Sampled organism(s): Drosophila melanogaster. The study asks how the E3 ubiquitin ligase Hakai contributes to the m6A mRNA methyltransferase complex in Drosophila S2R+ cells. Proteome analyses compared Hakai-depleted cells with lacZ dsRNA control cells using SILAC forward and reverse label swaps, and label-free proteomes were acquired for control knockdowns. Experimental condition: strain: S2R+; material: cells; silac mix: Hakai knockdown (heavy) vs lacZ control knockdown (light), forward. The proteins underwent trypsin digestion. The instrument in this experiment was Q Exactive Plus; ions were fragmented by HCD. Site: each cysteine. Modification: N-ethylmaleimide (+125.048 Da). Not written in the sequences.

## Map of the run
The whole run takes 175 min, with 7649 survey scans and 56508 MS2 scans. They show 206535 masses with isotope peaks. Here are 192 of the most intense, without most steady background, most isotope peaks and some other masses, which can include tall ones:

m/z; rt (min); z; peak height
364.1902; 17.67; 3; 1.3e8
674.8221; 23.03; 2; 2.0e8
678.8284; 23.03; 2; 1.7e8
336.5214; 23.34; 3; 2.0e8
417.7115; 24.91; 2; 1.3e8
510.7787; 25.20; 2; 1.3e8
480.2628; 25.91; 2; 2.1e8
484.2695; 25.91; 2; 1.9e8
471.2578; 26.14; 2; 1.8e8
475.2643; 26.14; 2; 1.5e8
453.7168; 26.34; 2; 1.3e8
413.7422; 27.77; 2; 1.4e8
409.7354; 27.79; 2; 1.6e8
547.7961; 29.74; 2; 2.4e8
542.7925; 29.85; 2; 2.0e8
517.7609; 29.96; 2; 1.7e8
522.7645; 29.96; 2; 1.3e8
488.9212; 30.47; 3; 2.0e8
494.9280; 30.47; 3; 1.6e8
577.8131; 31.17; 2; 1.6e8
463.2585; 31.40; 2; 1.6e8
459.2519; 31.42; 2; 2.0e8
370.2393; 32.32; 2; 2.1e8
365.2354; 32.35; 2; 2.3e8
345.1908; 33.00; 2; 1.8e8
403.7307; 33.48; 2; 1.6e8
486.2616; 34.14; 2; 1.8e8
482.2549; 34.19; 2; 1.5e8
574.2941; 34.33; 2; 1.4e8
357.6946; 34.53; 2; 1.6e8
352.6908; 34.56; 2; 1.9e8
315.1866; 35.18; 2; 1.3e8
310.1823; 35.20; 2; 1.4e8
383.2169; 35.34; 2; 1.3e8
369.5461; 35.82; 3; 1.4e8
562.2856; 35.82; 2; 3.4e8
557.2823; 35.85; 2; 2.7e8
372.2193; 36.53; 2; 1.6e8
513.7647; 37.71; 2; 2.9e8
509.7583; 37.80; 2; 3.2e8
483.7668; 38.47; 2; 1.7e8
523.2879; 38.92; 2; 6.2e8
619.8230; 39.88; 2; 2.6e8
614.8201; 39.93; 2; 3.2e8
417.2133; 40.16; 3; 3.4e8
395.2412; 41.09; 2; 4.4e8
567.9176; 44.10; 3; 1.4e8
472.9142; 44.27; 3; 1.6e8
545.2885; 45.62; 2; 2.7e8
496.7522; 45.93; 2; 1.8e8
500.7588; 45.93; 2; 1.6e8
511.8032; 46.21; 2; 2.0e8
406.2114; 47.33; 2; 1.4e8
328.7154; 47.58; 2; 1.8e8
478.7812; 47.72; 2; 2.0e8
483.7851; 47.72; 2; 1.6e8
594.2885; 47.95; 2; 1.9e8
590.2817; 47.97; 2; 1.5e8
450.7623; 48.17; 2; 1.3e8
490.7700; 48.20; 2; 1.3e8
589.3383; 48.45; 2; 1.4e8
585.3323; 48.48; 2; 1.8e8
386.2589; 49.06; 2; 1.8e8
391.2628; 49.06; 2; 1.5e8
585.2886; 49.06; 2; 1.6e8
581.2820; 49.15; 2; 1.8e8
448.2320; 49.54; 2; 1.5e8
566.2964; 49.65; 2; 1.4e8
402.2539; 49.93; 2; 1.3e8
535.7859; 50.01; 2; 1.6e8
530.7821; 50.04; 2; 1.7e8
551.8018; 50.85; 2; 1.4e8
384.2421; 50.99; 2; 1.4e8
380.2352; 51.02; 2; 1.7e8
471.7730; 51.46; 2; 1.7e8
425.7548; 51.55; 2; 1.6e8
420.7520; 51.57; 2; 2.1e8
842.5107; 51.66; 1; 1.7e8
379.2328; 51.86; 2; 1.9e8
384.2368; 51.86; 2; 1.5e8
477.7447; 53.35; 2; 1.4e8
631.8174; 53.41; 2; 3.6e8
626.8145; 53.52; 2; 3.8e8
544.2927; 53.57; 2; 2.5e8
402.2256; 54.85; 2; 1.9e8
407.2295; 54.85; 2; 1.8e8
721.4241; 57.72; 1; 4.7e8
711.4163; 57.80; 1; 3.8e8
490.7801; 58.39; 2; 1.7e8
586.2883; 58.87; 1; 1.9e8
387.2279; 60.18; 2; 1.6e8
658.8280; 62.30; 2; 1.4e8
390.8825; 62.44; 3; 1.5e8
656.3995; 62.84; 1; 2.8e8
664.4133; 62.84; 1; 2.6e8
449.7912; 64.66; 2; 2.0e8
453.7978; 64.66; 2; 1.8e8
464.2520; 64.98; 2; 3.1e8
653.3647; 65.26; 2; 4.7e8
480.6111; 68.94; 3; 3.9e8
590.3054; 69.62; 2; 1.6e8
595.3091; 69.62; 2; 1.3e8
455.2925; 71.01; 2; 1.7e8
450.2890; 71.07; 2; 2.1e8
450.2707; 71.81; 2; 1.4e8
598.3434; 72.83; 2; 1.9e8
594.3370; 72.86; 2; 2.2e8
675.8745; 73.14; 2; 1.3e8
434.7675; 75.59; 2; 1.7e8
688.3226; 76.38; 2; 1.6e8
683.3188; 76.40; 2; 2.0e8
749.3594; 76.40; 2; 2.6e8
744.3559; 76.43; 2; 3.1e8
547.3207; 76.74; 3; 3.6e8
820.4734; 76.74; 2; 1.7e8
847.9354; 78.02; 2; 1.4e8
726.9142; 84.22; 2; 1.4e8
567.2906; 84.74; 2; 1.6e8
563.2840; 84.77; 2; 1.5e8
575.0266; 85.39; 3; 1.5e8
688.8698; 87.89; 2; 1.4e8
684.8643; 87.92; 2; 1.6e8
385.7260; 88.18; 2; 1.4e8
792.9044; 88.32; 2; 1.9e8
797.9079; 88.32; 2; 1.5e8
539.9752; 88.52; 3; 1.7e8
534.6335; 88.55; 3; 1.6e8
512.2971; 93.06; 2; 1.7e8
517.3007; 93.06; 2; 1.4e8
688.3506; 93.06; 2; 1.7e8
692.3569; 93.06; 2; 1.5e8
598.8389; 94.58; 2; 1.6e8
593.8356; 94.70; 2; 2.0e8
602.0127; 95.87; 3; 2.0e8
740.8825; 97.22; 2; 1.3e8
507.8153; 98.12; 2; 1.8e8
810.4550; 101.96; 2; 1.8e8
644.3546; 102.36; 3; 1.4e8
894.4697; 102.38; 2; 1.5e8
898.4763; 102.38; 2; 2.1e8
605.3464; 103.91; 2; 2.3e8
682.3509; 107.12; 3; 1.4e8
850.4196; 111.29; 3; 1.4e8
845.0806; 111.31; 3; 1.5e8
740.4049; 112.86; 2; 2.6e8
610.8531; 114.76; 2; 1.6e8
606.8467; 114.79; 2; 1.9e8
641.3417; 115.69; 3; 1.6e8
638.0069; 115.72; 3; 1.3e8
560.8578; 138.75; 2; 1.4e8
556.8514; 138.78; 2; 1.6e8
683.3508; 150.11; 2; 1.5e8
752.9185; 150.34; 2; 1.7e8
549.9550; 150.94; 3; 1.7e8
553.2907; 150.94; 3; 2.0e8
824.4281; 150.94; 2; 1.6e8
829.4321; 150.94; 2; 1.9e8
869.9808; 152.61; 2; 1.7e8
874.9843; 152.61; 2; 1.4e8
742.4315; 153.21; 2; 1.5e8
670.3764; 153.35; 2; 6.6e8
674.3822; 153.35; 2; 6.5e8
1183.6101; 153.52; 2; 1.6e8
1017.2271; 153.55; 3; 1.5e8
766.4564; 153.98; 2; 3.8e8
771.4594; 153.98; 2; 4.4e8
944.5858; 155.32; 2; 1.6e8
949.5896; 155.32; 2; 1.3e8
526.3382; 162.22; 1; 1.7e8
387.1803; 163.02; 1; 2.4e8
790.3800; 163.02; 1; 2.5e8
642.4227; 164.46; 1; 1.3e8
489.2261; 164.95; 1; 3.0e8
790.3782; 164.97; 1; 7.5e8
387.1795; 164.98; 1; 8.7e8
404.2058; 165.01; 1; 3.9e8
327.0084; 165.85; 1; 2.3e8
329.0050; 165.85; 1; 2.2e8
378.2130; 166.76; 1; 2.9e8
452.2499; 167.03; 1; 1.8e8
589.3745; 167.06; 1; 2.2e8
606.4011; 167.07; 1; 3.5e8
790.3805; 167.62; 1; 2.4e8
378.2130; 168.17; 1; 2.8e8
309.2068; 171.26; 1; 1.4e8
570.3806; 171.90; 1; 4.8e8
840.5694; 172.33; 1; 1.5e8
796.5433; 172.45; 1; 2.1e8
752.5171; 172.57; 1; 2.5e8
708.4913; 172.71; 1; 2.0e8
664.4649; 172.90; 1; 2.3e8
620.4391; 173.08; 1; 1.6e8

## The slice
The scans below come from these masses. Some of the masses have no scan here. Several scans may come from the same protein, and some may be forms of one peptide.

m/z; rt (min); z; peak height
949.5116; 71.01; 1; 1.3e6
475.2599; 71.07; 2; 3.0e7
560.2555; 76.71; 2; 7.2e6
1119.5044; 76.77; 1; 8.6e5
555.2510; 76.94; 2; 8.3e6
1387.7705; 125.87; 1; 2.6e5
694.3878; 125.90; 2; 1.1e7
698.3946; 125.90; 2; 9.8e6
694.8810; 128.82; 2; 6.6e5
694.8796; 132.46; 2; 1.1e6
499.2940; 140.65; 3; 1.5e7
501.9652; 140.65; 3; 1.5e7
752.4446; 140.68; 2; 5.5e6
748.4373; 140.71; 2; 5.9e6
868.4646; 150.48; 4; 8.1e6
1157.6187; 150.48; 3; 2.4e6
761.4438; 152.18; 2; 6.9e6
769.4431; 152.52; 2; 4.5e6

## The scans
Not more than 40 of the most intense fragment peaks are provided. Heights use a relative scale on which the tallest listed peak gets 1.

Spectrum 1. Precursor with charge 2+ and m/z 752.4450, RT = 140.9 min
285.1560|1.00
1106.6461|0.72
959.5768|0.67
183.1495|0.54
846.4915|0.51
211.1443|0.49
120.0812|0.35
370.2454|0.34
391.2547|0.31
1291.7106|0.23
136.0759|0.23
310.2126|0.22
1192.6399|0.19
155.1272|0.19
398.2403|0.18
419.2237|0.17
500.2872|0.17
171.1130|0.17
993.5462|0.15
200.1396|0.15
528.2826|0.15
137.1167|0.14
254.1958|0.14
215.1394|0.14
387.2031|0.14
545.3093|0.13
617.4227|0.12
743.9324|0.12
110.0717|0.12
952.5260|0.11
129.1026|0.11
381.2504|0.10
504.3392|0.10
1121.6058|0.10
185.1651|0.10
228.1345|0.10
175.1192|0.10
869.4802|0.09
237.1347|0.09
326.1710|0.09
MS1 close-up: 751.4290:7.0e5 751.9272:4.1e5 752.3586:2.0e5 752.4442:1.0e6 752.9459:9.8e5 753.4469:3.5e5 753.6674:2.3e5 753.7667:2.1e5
Annotated peaks:
155.1272	y1 +K[Label:13C(6)15N(2)]
254.1958	y2 +V
391.2547	y3 +H
504.3392	y4 +L
617.4227	y5 +L
846.4915	y7 +ND
959.5768	y8 +L
1106.6461	y9 +F
171.1130	b2 +LG
285.1560	b3 +N
398.2403	b4 +L
545.3093	b5 +F
137.1167	y1-18
528.2826	b5-17
370.2454	a4
743.9324	p-17^2
200.1396	internal NL-28
228.1345	internal NL
237.1347	internal HV
110.0717	Imm-H
120.0812	Imm-F
Suggested sequence: LGNLFLNDLLHVK[Label:13C(6)15N(2)]
Probability: 99%

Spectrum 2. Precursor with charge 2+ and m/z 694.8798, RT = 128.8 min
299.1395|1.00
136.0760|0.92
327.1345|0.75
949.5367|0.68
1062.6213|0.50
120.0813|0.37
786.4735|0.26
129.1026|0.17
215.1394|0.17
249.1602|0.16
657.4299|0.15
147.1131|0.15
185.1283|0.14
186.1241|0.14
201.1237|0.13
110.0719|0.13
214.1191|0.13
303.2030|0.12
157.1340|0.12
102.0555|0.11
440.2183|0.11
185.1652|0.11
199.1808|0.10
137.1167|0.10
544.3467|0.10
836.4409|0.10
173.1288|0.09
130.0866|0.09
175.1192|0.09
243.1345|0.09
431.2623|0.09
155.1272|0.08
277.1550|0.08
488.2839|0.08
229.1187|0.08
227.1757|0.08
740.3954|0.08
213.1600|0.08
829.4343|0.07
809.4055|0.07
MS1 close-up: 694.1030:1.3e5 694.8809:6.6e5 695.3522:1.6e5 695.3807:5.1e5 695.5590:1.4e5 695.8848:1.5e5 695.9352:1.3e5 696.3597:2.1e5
Annotated peaks:
147.1131	y1 +K
303.2030	y3 +GV
431.2623	y4 +Q
544.3467	y5 +I
657.4299	y6 +I
786.4735	y7 +Q[Deamidated]
949.5367	y8 +Y
1062.6213	y9 +I
327.1345	b2 +YY
440.2183	b3 +I
129.1026	y1-18
130.0866	y1-17
299.1395	a2
199.1808	internal II-28
215.1394	internal Q[Deamidated]I-28
227.1757	internal II
243.1345	internal Q[Deamidated]I
249.1602	internal YI-28
277.1550	internal YI
136.0760	Imm-Y
Suggested sequence: YYIYQ[Deamidated]IIQGVK
Probability: 99%

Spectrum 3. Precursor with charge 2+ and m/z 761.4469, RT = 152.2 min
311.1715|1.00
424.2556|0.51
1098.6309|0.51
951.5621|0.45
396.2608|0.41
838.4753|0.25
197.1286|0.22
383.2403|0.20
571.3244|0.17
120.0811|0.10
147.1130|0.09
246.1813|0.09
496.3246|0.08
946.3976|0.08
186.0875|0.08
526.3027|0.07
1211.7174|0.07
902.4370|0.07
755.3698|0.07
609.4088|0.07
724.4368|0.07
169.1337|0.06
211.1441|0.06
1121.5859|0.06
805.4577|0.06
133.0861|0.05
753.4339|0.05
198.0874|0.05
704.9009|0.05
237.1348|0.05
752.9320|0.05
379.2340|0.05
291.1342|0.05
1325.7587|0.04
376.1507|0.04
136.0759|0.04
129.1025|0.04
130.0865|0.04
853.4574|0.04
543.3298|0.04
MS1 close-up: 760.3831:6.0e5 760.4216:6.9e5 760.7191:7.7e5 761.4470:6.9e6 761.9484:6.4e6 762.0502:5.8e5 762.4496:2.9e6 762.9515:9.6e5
Annotated peaks:
147.1130	y1 +K
246.1813	y2 +V
383.2403	y3 +H
496.3246	y4 +L
609.4088	y5 +L
724.4368	y6 +D
838.4753	y7 +N
951.5621	y8 +L
1098.6309	y9 +F
1211.7174	y10 +L
1325.7587	y11 +N
197.1286	b2 +[Delta:H(2)C(2)]-LG
311.1715	b3 +N
424.2556	b4 +L
571.3244	b5 +F
129.1025	y1-18
130.0865	y1-17
169.1337	a2
396.2608	a4
543.3298	a5
752.9320	p-17^2
237.1348	internal HV
120.0811	Imm-F
753.4339	p-17^2+i
Suggested sequence: [Delta:H(2)C(2)]-LGNLFLNDLLHVK
Probability: 85%

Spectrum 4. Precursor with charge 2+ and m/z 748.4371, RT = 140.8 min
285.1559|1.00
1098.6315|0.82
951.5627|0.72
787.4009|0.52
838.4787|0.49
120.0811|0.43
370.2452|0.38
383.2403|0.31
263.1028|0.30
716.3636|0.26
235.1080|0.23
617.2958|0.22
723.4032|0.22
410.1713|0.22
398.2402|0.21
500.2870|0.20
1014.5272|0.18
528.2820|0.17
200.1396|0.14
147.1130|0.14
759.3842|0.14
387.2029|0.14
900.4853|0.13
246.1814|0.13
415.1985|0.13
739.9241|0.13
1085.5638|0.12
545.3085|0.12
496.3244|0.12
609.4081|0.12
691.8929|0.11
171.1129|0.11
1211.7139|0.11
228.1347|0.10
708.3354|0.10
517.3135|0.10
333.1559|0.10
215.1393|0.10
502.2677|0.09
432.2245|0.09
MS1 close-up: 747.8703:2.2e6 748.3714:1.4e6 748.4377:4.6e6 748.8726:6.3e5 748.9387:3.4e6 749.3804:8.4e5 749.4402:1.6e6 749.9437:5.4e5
Relative to scan 1, this peptide measures about 8.02 Da lighter. The peaks in common include scan 1's b2, b3, b4 and b5. Shifted by that mass: scan 1's y1 to 147.1130, y2 to 246.1814, y3 to 383.2403, y4 to 496.3244, y5 to 609.4081.
Annotated peaks:
147.1130	y1 +K
246.1814	y2 +V
383.2403	y3 +H
496.3244	y4 +L
609.4081	y5 +L
838.4787	y7 +ND
951.5627	y8 +L
1098.6315	y9 +F
1211.7139	y10 +L
691.8929	y12^2 +GN
171.1129	b2 +LG
285.1559	b3 +N
398.2402	b4 +L
545.3085	b5 +F
528.2820	b5-17
370.2452	a4
517.3135	a5
739.9241	p-17^2
200.1396	internal NL-28
228.1347	internal NL
432.2245	internal GNLF
120.0811	Imm-F
Suggested sequence: LGNLFLNDLLHVK
Probability: 99%

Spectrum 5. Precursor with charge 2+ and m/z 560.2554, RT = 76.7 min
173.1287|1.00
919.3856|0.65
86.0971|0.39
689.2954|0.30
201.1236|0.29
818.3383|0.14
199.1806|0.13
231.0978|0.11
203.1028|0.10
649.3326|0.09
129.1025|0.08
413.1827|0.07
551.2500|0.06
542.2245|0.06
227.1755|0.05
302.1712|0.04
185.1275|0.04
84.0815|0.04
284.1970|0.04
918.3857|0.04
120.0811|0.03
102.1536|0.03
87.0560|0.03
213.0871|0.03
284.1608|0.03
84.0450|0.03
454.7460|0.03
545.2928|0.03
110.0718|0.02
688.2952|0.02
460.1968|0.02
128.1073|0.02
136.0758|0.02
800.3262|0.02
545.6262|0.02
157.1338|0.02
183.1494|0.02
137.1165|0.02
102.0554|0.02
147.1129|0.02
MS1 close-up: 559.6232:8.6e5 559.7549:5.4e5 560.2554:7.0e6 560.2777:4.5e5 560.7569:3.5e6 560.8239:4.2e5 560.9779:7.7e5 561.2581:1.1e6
Annotated peaks:
185.1275	y1 +R[Label:13C(6)15N(4)]
413.1827	y2 +C
542.2245	y3 +E
689.2954	y4 +F
818.3383	y5 +E
919.3856	y6 +T
460.1968	y6^2
201.1236	b2 +SI
302.1712	b3 +T
800.3262	y5-18
284.1608	b3-18
173.1287	a2
551.2500	p-18^2
203.1028	internal TE-28
213.0871	internal TE-18
231.0978	internal TE
84.0450	Imm-E-18
86.0971	Imm-L/I
102.0554	Imm-E
120.0811	Imm-F
Suggested sequence: SITEFECR[Label:13C(6)15N(4)]
Probability: 99%

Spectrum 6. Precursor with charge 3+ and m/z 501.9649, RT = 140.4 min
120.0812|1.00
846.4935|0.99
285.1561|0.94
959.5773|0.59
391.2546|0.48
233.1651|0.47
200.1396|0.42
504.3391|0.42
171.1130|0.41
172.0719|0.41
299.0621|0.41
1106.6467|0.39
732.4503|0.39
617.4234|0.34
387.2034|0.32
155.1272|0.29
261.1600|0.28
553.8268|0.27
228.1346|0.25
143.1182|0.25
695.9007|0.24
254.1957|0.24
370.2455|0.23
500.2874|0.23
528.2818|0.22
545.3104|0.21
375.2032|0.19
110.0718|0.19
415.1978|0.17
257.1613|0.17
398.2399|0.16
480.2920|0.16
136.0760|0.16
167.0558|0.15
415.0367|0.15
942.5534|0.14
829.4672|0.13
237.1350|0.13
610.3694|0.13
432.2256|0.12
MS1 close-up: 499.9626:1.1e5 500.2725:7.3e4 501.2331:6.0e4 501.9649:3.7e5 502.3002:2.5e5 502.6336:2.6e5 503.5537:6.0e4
The same neutral mass as scan 1, in a different charge state and at about the same time. The peaks in common include scan 1's y1, y2, y3, y4, y5, y7, y8 and y9.
Annotated peaks:
155.1272	y1 +K[Label:13C(6)15N(2)]
254.1957	y2 +V
391.2546	y3 +H
504.3391	y4 +L
617.4234	y5 +L
732.4503	y6 +D
846.4935	y7 +N
959.5773	y8 +L
480.2920	y8^2
1106.6467	y9 +F
553.8268	y9^2
610.3694	y10^2 +L
695.9007	y12^2 +GN
171.1130	b2 +LG
285.1561	b3 +N
398.2399	b4 +L
545.3104	b5 +F
829.4672	y7-17
942.5534	y8-17
528.2818	b5-17
143.1182	a2
257.1613	a3
370.2455	a4
172.0719	internal GN
200.1396	internal NL-28
228.1346	internal NL
233.1651	internal LF-28
237.1350	internal HV
261.1600	internal LF
375.2032	internal NLF
432.2256	internal GNLF
110.0718	Imm-H
120.0812	Imm-F
Suggested sequence: LGNLFLNDLLHVK[Label:13C(6)15N(2)]
Probability: 99%

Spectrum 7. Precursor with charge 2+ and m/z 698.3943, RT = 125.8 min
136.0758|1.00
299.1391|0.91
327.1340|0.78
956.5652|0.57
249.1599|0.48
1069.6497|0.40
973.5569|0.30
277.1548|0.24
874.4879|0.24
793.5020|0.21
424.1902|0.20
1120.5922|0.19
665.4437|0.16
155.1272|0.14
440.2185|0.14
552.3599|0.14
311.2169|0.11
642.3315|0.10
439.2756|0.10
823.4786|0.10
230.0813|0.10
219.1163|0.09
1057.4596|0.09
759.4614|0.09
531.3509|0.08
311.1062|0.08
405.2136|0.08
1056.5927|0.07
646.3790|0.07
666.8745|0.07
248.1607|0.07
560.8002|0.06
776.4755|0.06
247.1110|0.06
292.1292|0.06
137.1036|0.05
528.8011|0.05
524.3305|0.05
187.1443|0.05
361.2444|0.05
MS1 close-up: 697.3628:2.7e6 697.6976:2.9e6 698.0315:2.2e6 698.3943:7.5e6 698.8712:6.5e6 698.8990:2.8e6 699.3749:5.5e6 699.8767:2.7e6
Relative to scan 2, this peptide measures about 7.03 Da heavier. The peaks in common include that scan's b2 and b3. Shifted by that mass: scan 2's y7 to 793.5020, y8 to 956.5652, y9 to 1069.6497.
Annotated peaks:
155.1272	y1 +K[Label:13C(6)15N(2)]
311.2169	y3 +GV
439.2756	y4 +Q
552.3599	y5 +I
665.4437	y6 +I
793.5020	y7 +Q
956.5652	y8 +Y
1069.6497	y9 +I
327.1340	b2 +YY
440.2185	b3 +I
776.4755	y7-17
299.1391	a2
249.1599	internal YI-28
277.1548	internal YI
292.1292	internal YQ
405.2136	internal IYQ
136.0758	Imm-Y
Suggested sequence: YYIYQIIQGVK[Label:13C(6)15N(2)]
Probability: 99%

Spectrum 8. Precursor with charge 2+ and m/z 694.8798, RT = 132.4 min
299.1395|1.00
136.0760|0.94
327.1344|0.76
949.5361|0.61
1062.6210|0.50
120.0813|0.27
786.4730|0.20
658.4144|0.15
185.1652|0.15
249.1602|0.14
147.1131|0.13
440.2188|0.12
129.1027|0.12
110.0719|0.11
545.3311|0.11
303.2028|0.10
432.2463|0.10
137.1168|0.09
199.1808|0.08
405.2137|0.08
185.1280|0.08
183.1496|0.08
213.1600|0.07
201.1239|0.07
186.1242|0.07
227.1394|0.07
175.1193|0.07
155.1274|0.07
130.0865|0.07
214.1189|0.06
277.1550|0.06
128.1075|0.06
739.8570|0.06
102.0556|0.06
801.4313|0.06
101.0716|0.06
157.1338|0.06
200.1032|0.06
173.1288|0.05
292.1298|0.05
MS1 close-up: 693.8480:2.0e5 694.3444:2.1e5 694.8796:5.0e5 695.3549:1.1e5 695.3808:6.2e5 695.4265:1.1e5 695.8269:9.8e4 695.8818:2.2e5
Same precursor as scan 2, but 4 min later. A modification may sit on another residue here, which would move the fragments between the two sites. Recurring here: scan 2's b2, b3, y1, y3, y7, y8 and y9.
Annotated peaks:
147.1131	y1 +K
303.2028	y3 +GV
432.2463	y4 +Q[Deamidated]
545.3311	y5 +I
658.4144	y6 +I
786.4730	y7 +Q
949.5361	y8 +Y
1062.6210	y9 +I
327.1344	b2 +YY
440.2188	b3 +I
129.1027	y1-18
130.0865	y1-17
299.1395	a2
249.1602	internal YI-28
277.1550	internal YI
292.1298	internal YQ
405.2137	internal IYQ
101.0716	Imm-Q
136.0760	Imm-Y
Suggested sequence: YYIYQIIQ[Deamidated]GVK
Probability: 99%

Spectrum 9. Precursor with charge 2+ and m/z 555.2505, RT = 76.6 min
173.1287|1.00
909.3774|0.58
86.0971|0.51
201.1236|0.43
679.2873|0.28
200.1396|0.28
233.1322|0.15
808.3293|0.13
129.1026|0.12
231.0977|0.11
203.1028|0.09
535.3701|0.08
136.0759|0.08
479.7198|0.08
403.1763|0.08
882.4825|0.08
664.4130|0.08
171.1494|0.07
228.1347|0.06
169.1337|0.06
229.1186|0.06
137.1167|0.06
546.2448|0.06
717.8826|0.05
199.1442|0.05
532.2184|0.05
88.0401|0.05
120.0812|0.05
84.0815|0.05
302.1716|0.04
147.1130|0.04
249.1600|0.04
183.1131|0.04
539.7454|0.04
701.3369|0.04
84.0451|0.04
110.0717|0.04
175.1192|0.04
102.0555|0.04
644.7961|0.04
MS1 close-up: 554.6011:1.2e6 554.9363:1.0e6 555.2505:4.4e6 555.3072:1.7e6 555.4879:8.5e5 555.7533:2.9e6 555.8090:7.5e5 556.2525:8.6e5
Relative to scan 5, the neutral mass is about 10.01 Da lighter. Shared peaks include that scan's b2 and b3. Shifted by that mass: scan 5's y1 to 175.1192, y2 to 403.1763, y3 to 532.2184, y4 to 679.2873, y5 to 808.3293.
Annotated peaks:
175.1192	y1 +R
403.1763	y2 +C
532.2184	y3 +E
679.2873	y4 +F
808.3293	y5 +E
909.3774	y6 +T
201.1236	b2 +SI
302.1716	b3 +T
183.1131	b2-18
173.1287	a2
546.2448	p-18^2
203.1028	internal TE-28
231.0977	internal TE
84.0451	Imm-E-18
86.0971	Imm-L/I
102.0555	Imm-E
120.0812	Imm-F
Suggested sequence: SITEFECR
Probability: 99%

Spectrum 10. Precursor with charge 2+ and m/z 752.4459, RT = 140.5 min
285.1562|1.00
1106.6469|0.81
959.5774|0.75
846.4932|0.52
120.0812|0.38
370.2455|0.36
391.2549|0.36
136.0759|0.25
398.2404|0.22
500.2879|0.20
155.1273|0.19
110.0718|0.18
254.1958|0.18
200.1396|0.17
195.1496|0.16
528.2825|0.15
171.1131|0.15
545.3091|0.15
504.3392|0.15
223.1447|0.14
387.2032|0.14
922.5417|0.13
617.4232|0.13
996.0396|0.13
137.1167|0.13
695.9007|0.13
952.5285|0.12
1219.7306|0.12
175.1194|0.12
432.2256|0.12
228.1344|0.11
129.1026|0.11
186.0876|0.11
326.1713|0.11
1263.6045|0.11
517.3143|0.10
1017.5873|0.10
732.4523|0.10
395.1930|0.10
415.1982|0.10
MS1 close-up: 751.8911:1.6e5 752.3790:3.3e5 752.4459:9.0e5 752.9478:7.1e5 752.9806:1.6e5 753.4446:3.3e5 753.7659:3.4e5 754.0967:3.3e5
The same precursor as scan 1 and at about the same time. Shared peaks include scan 1's y1, y2, y3, y4, y5, y7, y8 and y9.
Annotated peaks:
155.1273	y1 +K[Label:13C(6)15N(2)]
254.1958	y2 +V
391.2549	y3 +H
504.3392	y4 +L
617.4232	y5 +L
732.4523	y6 +D
846.4932	y7 +N
959.5774	y8 +L
1106.6469	y9 +F
1219.7306	y10 +L
695.9007	y12^2 +GN
171.1131	b2 +LG
285.1562	b3 +N
398.2404	b4 +L
545.3091	b5 +F
137.1167	y1-18
528.2825	b5-17
370.2455	a4
517.3143	a5
200.1396	internal NL-28
228.1344	internal NL
432.2256	internal GNLF
110.0718	Imm-H
120.0812	Imm-F
Suggested sequence: LGNLFLNDLLHVK[Label:13C(6)15N(2)]
Probability: 99%

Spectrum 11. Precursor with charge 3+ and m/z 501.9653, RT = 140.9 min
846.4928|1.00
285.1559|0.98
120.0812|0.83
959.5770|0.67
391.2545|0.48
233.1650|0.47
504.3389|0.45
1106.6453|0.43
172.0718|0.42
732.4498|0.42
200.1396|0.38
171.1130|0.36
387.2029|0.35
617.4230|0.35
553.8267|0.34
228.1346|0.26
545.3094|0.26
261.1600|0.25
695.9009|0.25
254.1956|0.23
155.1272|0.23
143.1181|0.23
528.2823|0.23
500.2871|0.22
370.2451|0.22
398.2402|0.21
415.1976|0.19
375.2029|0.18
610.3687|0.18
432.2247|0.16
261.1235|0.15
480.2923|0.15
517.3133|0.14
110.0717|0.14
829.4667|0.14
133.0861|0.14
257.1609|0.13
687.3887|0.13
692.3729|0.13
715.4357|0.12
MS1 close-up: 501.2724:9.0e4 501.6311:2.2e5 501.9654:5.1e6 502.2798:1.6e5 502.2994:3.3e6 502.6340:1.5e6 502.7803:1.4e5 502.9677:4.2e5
Same precursor as scan 6 and at about the same time. Shared peaks include that scan's y6, y7, y8, y8^2, y9, y9^2, y10^2 and y12^2.
Annotated peaks:
155.1272	y1 +K[Label:13C(6)15N(2)]
254.1956	y2 +V
391.2545	y3 +H
504.3389	y4 +L
617.4230	y5 +L
732.4498	y6 +D
846.4928	y7 +N
959.5770	y8 +L
480.2923	y8^2
1106.6453	y9 +F
553.8267	y9^2
610.3687	y10^2 +L
695.9009	y12^2 +GN
171.1130	b2 +LG
285.1559	b3 +N
398.2402	b4 +L
545.3094	b5 +F
829.4667	y7-17
687.3887	y12-17^2
528.2823	b5-17
143.1181	a2
257.1609	a3
370.2451	a4
517.3133	a5
172.0718	internal GN
200.1396	internal NL-28
228.1346	internal NL
233.1650	internal LF-28
261.1600	internal LF
375.2029	internal NLF
432.2247	internal GNLF
110.0717	Imm-H
120.0812	Imm-F
Suggested sequence: LGNLFLNDLLHVK[Label:13C(6)15N(2)]
Probability: 99%

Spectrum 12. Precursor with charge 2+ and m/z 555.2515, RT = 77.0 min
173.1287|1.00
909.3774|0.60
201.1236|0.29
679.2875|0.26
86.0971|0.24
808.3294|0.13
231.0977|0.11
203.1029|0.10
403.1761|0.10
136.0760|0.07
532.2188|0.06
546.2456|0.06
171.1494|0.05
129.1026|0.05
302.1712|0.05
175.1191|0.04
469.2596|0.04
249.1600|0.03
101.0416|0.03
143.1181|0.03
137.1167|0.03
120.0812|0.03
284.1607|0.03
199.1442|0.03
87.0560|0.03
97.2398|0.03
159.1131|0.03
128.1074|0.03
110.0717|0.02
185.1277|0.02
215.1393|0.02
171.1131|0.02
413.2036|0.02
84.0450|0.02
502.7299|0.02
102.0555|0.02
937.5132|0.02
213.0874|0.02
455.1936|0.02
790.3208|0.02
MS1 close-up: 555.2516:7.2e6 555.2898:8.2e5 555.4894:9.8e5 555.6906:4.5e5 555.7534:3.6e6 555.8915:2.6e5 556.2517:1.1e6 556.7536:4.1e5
Same precursor as scan 9 and at about the same time. The peaks in common include that scan's b2, b3, y1, y2, y3, y4, y5 and y6.
Annotated peaks:
175.1191	y1 +R
403.1761	y2 +C
532.2188	y3 +E
679.2875	y4 +F
808.3294	y5 +E
909.3774	y6 +T
455.1936	y6^2
201.1236	b2 +SI
302.1712	b3 +T
790.3208	y5-18
502.7299	y7-18^2
284.1607	b3-18
413.2036	b4-18
173.1287	a2
546.2456	p-18^2
203.1029	internal TE-28
213.0874	internal TE-18
215.1393	internal IT
231.0977	internal TE
84.0450	Imm-E-18
86.0971	Imm-L/I
102.0555	Imm-E
120.0812	Imm-F
Suggested sequence: SITEFECR
Probability: 99%

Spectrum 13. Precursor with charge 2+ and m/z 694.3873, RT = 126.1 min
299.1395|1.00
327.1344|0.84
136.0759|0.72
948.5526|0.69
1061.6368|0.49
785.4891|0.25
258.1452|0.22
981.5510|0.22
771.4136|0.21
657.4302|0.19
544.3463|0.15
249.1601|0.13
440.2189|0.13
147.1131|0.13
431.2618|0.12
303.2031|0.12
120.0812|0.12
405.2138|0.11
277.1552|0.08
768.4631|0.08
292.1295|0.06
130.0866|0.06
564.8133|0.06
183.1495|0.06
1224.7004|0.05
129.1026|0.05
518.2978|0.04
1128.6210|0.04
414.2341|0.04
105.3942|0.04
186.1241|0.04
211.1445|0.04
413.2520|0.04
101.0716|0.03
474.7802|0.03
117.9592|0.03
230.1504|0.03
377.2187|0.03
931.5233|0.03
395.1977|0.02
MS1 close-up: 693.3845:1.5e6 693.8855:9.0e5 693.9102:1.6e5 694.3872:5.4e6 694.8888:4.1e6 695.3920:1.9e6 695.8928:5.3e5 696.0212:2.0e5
Against scan 2, the neutral mass is about 0.99 Da lighter. Shared peaks include that scan's b2, b3, y1, y3, y4, y5 and y6. Shifted by that mass: scan 2's y7 to 785.4891, y8 to 948.5526, y9 to 1061.6368.
Annotated peaks:
147.1131	y1 +K
303.2031	y3 +GV
431.2618	y4 +Q
544.3463	y5 +I
657.4302	y6 +I
785.4891	y7 +Q
948.5526	y8 +Y
474.7802	y8^2
1061.6368	y9 +I
1224.7004	y10 +Y
327.1344	b2 +YY
440.2189	b3 +I
129.1026	y1-18
130.0866	y1-17
413.2520	y4-18
414.2341	y4-17
768.4631	y7-17
931.5233	y8-17
299.1395	a2
249.1601	internal YI-28
277.1552	internal YI
292.1295	internal YQ
405.2138	internal IYQ
518.2978	internal IYQI
101.0716	Imm-Q
136.0759	Imm-Y
Suggested sequence: YYIYQIIQGVK
Probability: 99%

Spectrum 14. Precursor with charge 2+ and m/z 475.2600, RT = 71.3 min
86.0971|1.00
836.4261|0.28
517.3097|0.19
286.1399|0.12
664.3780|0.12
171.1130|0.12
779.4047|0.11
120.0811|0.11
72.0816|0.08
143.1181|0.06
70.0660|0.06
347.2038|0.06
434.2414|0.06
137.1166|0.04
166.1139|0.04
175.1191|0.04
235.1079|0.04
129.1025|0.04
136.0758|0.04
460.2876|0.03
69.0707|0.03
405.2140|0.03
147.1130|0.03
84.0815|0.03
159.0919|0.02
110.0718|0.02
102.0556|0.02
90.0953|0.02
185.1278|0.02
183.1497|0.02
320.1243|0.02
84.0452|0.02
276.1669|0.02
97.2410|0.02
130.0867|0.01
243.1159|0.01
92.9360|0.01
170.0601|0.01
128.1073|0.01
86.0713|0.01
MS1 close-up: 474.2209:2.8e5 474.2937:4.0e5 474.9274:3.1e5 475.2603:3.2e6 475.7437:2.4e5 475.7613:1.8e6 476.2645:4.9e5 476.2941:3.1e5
Annotated peaks:
175.1191	y1 +R
276.1669	y2 +T
347.2038	y3 +A
460.2876	y4 +L
517.3097	y5 +G
664.3780	y6 +F
779.4047	y7 +D
836.4261	y8 +G
171.1130	b2 +IG
286.1399	b3 +D
143.1181	a2
185.1278	internal LA
320.1243	internal GDF
86.0971	Imm-L/I
120.0811	Imm-F
Suggested sequence: IGDFGLATR
Probability: 99%

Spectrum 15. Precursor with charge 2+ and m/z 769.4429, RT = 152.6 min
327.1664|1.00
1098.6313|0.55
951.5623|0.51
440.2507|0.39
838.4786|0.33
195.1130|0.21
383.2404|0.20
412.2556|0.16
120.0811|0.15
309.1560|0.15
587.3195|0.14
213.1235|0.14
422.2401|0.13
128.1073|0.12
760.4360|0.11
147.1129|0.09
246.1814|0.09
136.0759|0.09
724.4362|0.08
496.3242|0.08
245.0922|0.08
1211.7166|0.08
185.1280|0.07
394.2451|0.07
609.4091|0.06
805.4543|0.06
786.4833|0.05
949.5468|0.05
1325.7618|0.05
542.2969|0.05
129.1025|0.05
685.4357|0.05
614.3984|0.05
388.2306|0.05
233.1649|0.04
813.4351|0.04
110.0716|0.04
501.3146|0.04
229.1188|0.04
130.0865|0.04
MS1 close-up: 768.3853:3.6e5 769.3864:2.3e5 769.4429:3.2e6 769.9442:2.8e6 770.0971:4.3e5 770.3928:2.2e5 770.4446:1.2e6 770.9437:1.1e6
Against scan 4, this peptide measures about 42.01 Da heavier. The peaks in common include scan 4's y2, y3, y4, y5, y7, y8, y9 and y10. Shifted by that mass: that scan's b2 to 213.1235, b3 to 327.1664, b4 to 440.2507, b5 to 587.3195.
Annotated peaks:
147.1129	y1 +K
246.1814	y2 +V
383.2404	y3 +H
496.3242	y4 +L
609.4091	y5 +L
724.4362	y6 +D
838.4786	y7 +N
951.5623	y8 +L
1098.6313	y9 +F
1211.7166	y10 +L
1325.7618	y11 +N
213.1235	b2 +[Acetyl]-LG
327.1664	b3 +N
440.2507	b4 +L
587.3195	b5 +F
129.1025	y1-18
130.0865	y1-17
195.1130	b2-18
309.1560	b3-18
422.2401	b4-18
128.1073	a1
185.1280	a2
412.2556	a4
760.4360	p-18^2
229.1188	internal DL
110.0716	Imm-H
120.0811	Imm-F
Suggested sequence: [Acetyl]-LGNLFLNDLLHVK
Probability: 90%

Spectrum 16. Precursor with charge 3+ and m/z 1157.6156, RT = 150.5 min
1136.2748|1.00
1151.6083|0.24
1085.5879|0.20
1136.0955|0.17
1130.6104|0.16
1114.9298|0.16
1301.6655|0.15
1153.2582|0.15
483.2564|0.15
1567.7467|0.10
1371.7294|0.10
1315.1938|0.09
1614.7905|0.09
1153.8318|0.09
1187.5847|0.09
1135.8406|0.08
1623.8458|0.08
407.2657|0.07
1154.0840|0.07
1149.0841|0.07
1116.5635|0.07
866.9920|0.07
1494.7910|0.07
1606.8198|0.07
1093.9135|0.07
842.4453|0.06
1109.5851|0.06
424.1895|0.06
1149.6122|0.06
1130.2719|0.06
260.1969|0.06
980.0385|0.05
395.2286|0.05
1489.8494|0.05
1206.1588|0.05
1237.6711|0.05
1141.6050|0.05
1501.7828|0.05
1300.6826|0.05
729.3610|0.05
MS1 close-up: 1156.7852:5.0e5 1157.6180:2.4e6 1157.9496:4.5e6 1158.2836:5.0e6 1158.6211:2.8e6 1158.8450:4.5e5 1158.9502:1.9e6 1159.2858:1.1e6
Annotated peaks:
260.1969	y2 +LK
407.2657	y3 +F
1489.8494	y13
866.9920	y15^2 +SR
980.0385	y17^2 +PE
1085.5879	y19^2 +PN
1149.6122	y20^2 +Q
1206.1588	y21^2 +L
1315.1938	y23^2 +AM[Oxidation]
1371.7294	y24^2 +I
1494.7910	y26^2 +M[Oxidation]V
483.2564	b5
729.3610	b7 +M[Oxidation]V
842.4453	b8 +I
1301.6655	b12
1136.2748	p-64^3
1151.6083	p-18^3
424.1895	internal FEF
Suggested sequence: KPAADM[Oxidation]VIAM[Oxidation]LQPNPESRPAIGQLLNFEFLK
Probability: 90%

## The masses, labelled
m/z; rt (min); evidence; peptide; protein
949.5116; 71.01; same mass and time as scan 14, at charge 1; IGDFGLATR; polo
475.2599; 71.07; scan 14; IGDFGLATR; polo
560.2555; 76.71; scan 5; SITEFECR[Label:13C(6)15N(4)]; polo
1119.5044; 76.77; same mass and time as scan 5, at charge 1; SITEFECR[Label:13C(6)15N(4)]; polo
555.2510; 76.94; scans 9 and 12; SITEFECR; polo
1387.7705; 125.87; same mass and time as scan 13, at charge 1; YYIYQIIQGVK; polo
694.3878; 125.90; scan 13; YYIYQIIQGVK; polo
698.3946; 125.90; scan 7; YYIYQIIQGVK[Label:13C(6)15N(2)]; polo
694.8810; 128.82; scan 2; YYIYQ[Deamidated]IIQGVK; polo
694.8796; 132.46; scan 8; YYIYQIIQ[Deamidated]GVK; polo
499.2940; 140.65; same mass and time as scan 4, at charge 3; LGNLFLNDLLHVK; polo
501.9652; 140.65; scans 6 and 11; LGNLFLNDLLHVK[Label:13C(6)15N(2)]; polo
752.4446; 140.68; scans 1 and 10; LGNLFLNDLLHVK[Label:13C(6)15N(2)]; polo
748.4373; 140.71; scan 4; LGNLFLNDLLHVK; polo
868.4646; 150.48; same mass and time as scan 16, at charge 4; KPAADM[Oxidation]VIAM[Oxidation]LQPNPESRPAIGQLLNFEFLK; polo
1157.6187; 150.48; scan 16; KPAADM[Oxidation]VIAM[Oxidation]LQPNPESRPAIGQLLNFEFLK; polo
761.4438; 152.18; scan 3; [Delta:H(2)C(2)]-LGNLFLNDLLHVK; polo
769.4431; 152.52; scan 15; [Acetyl]-LGNLFLNDLLHVK; polo

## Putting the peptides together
- Scans 1, 2, 3, 4, 5, 6, 7, 8, 9, 10, 11, 12, 13, 14, 15 and 16: 5 peptides of Serine/threonine-protein kinase polo (polo, P52304). These scans cover residues 119-137, 151-172 and 248-278 of its 576 residues.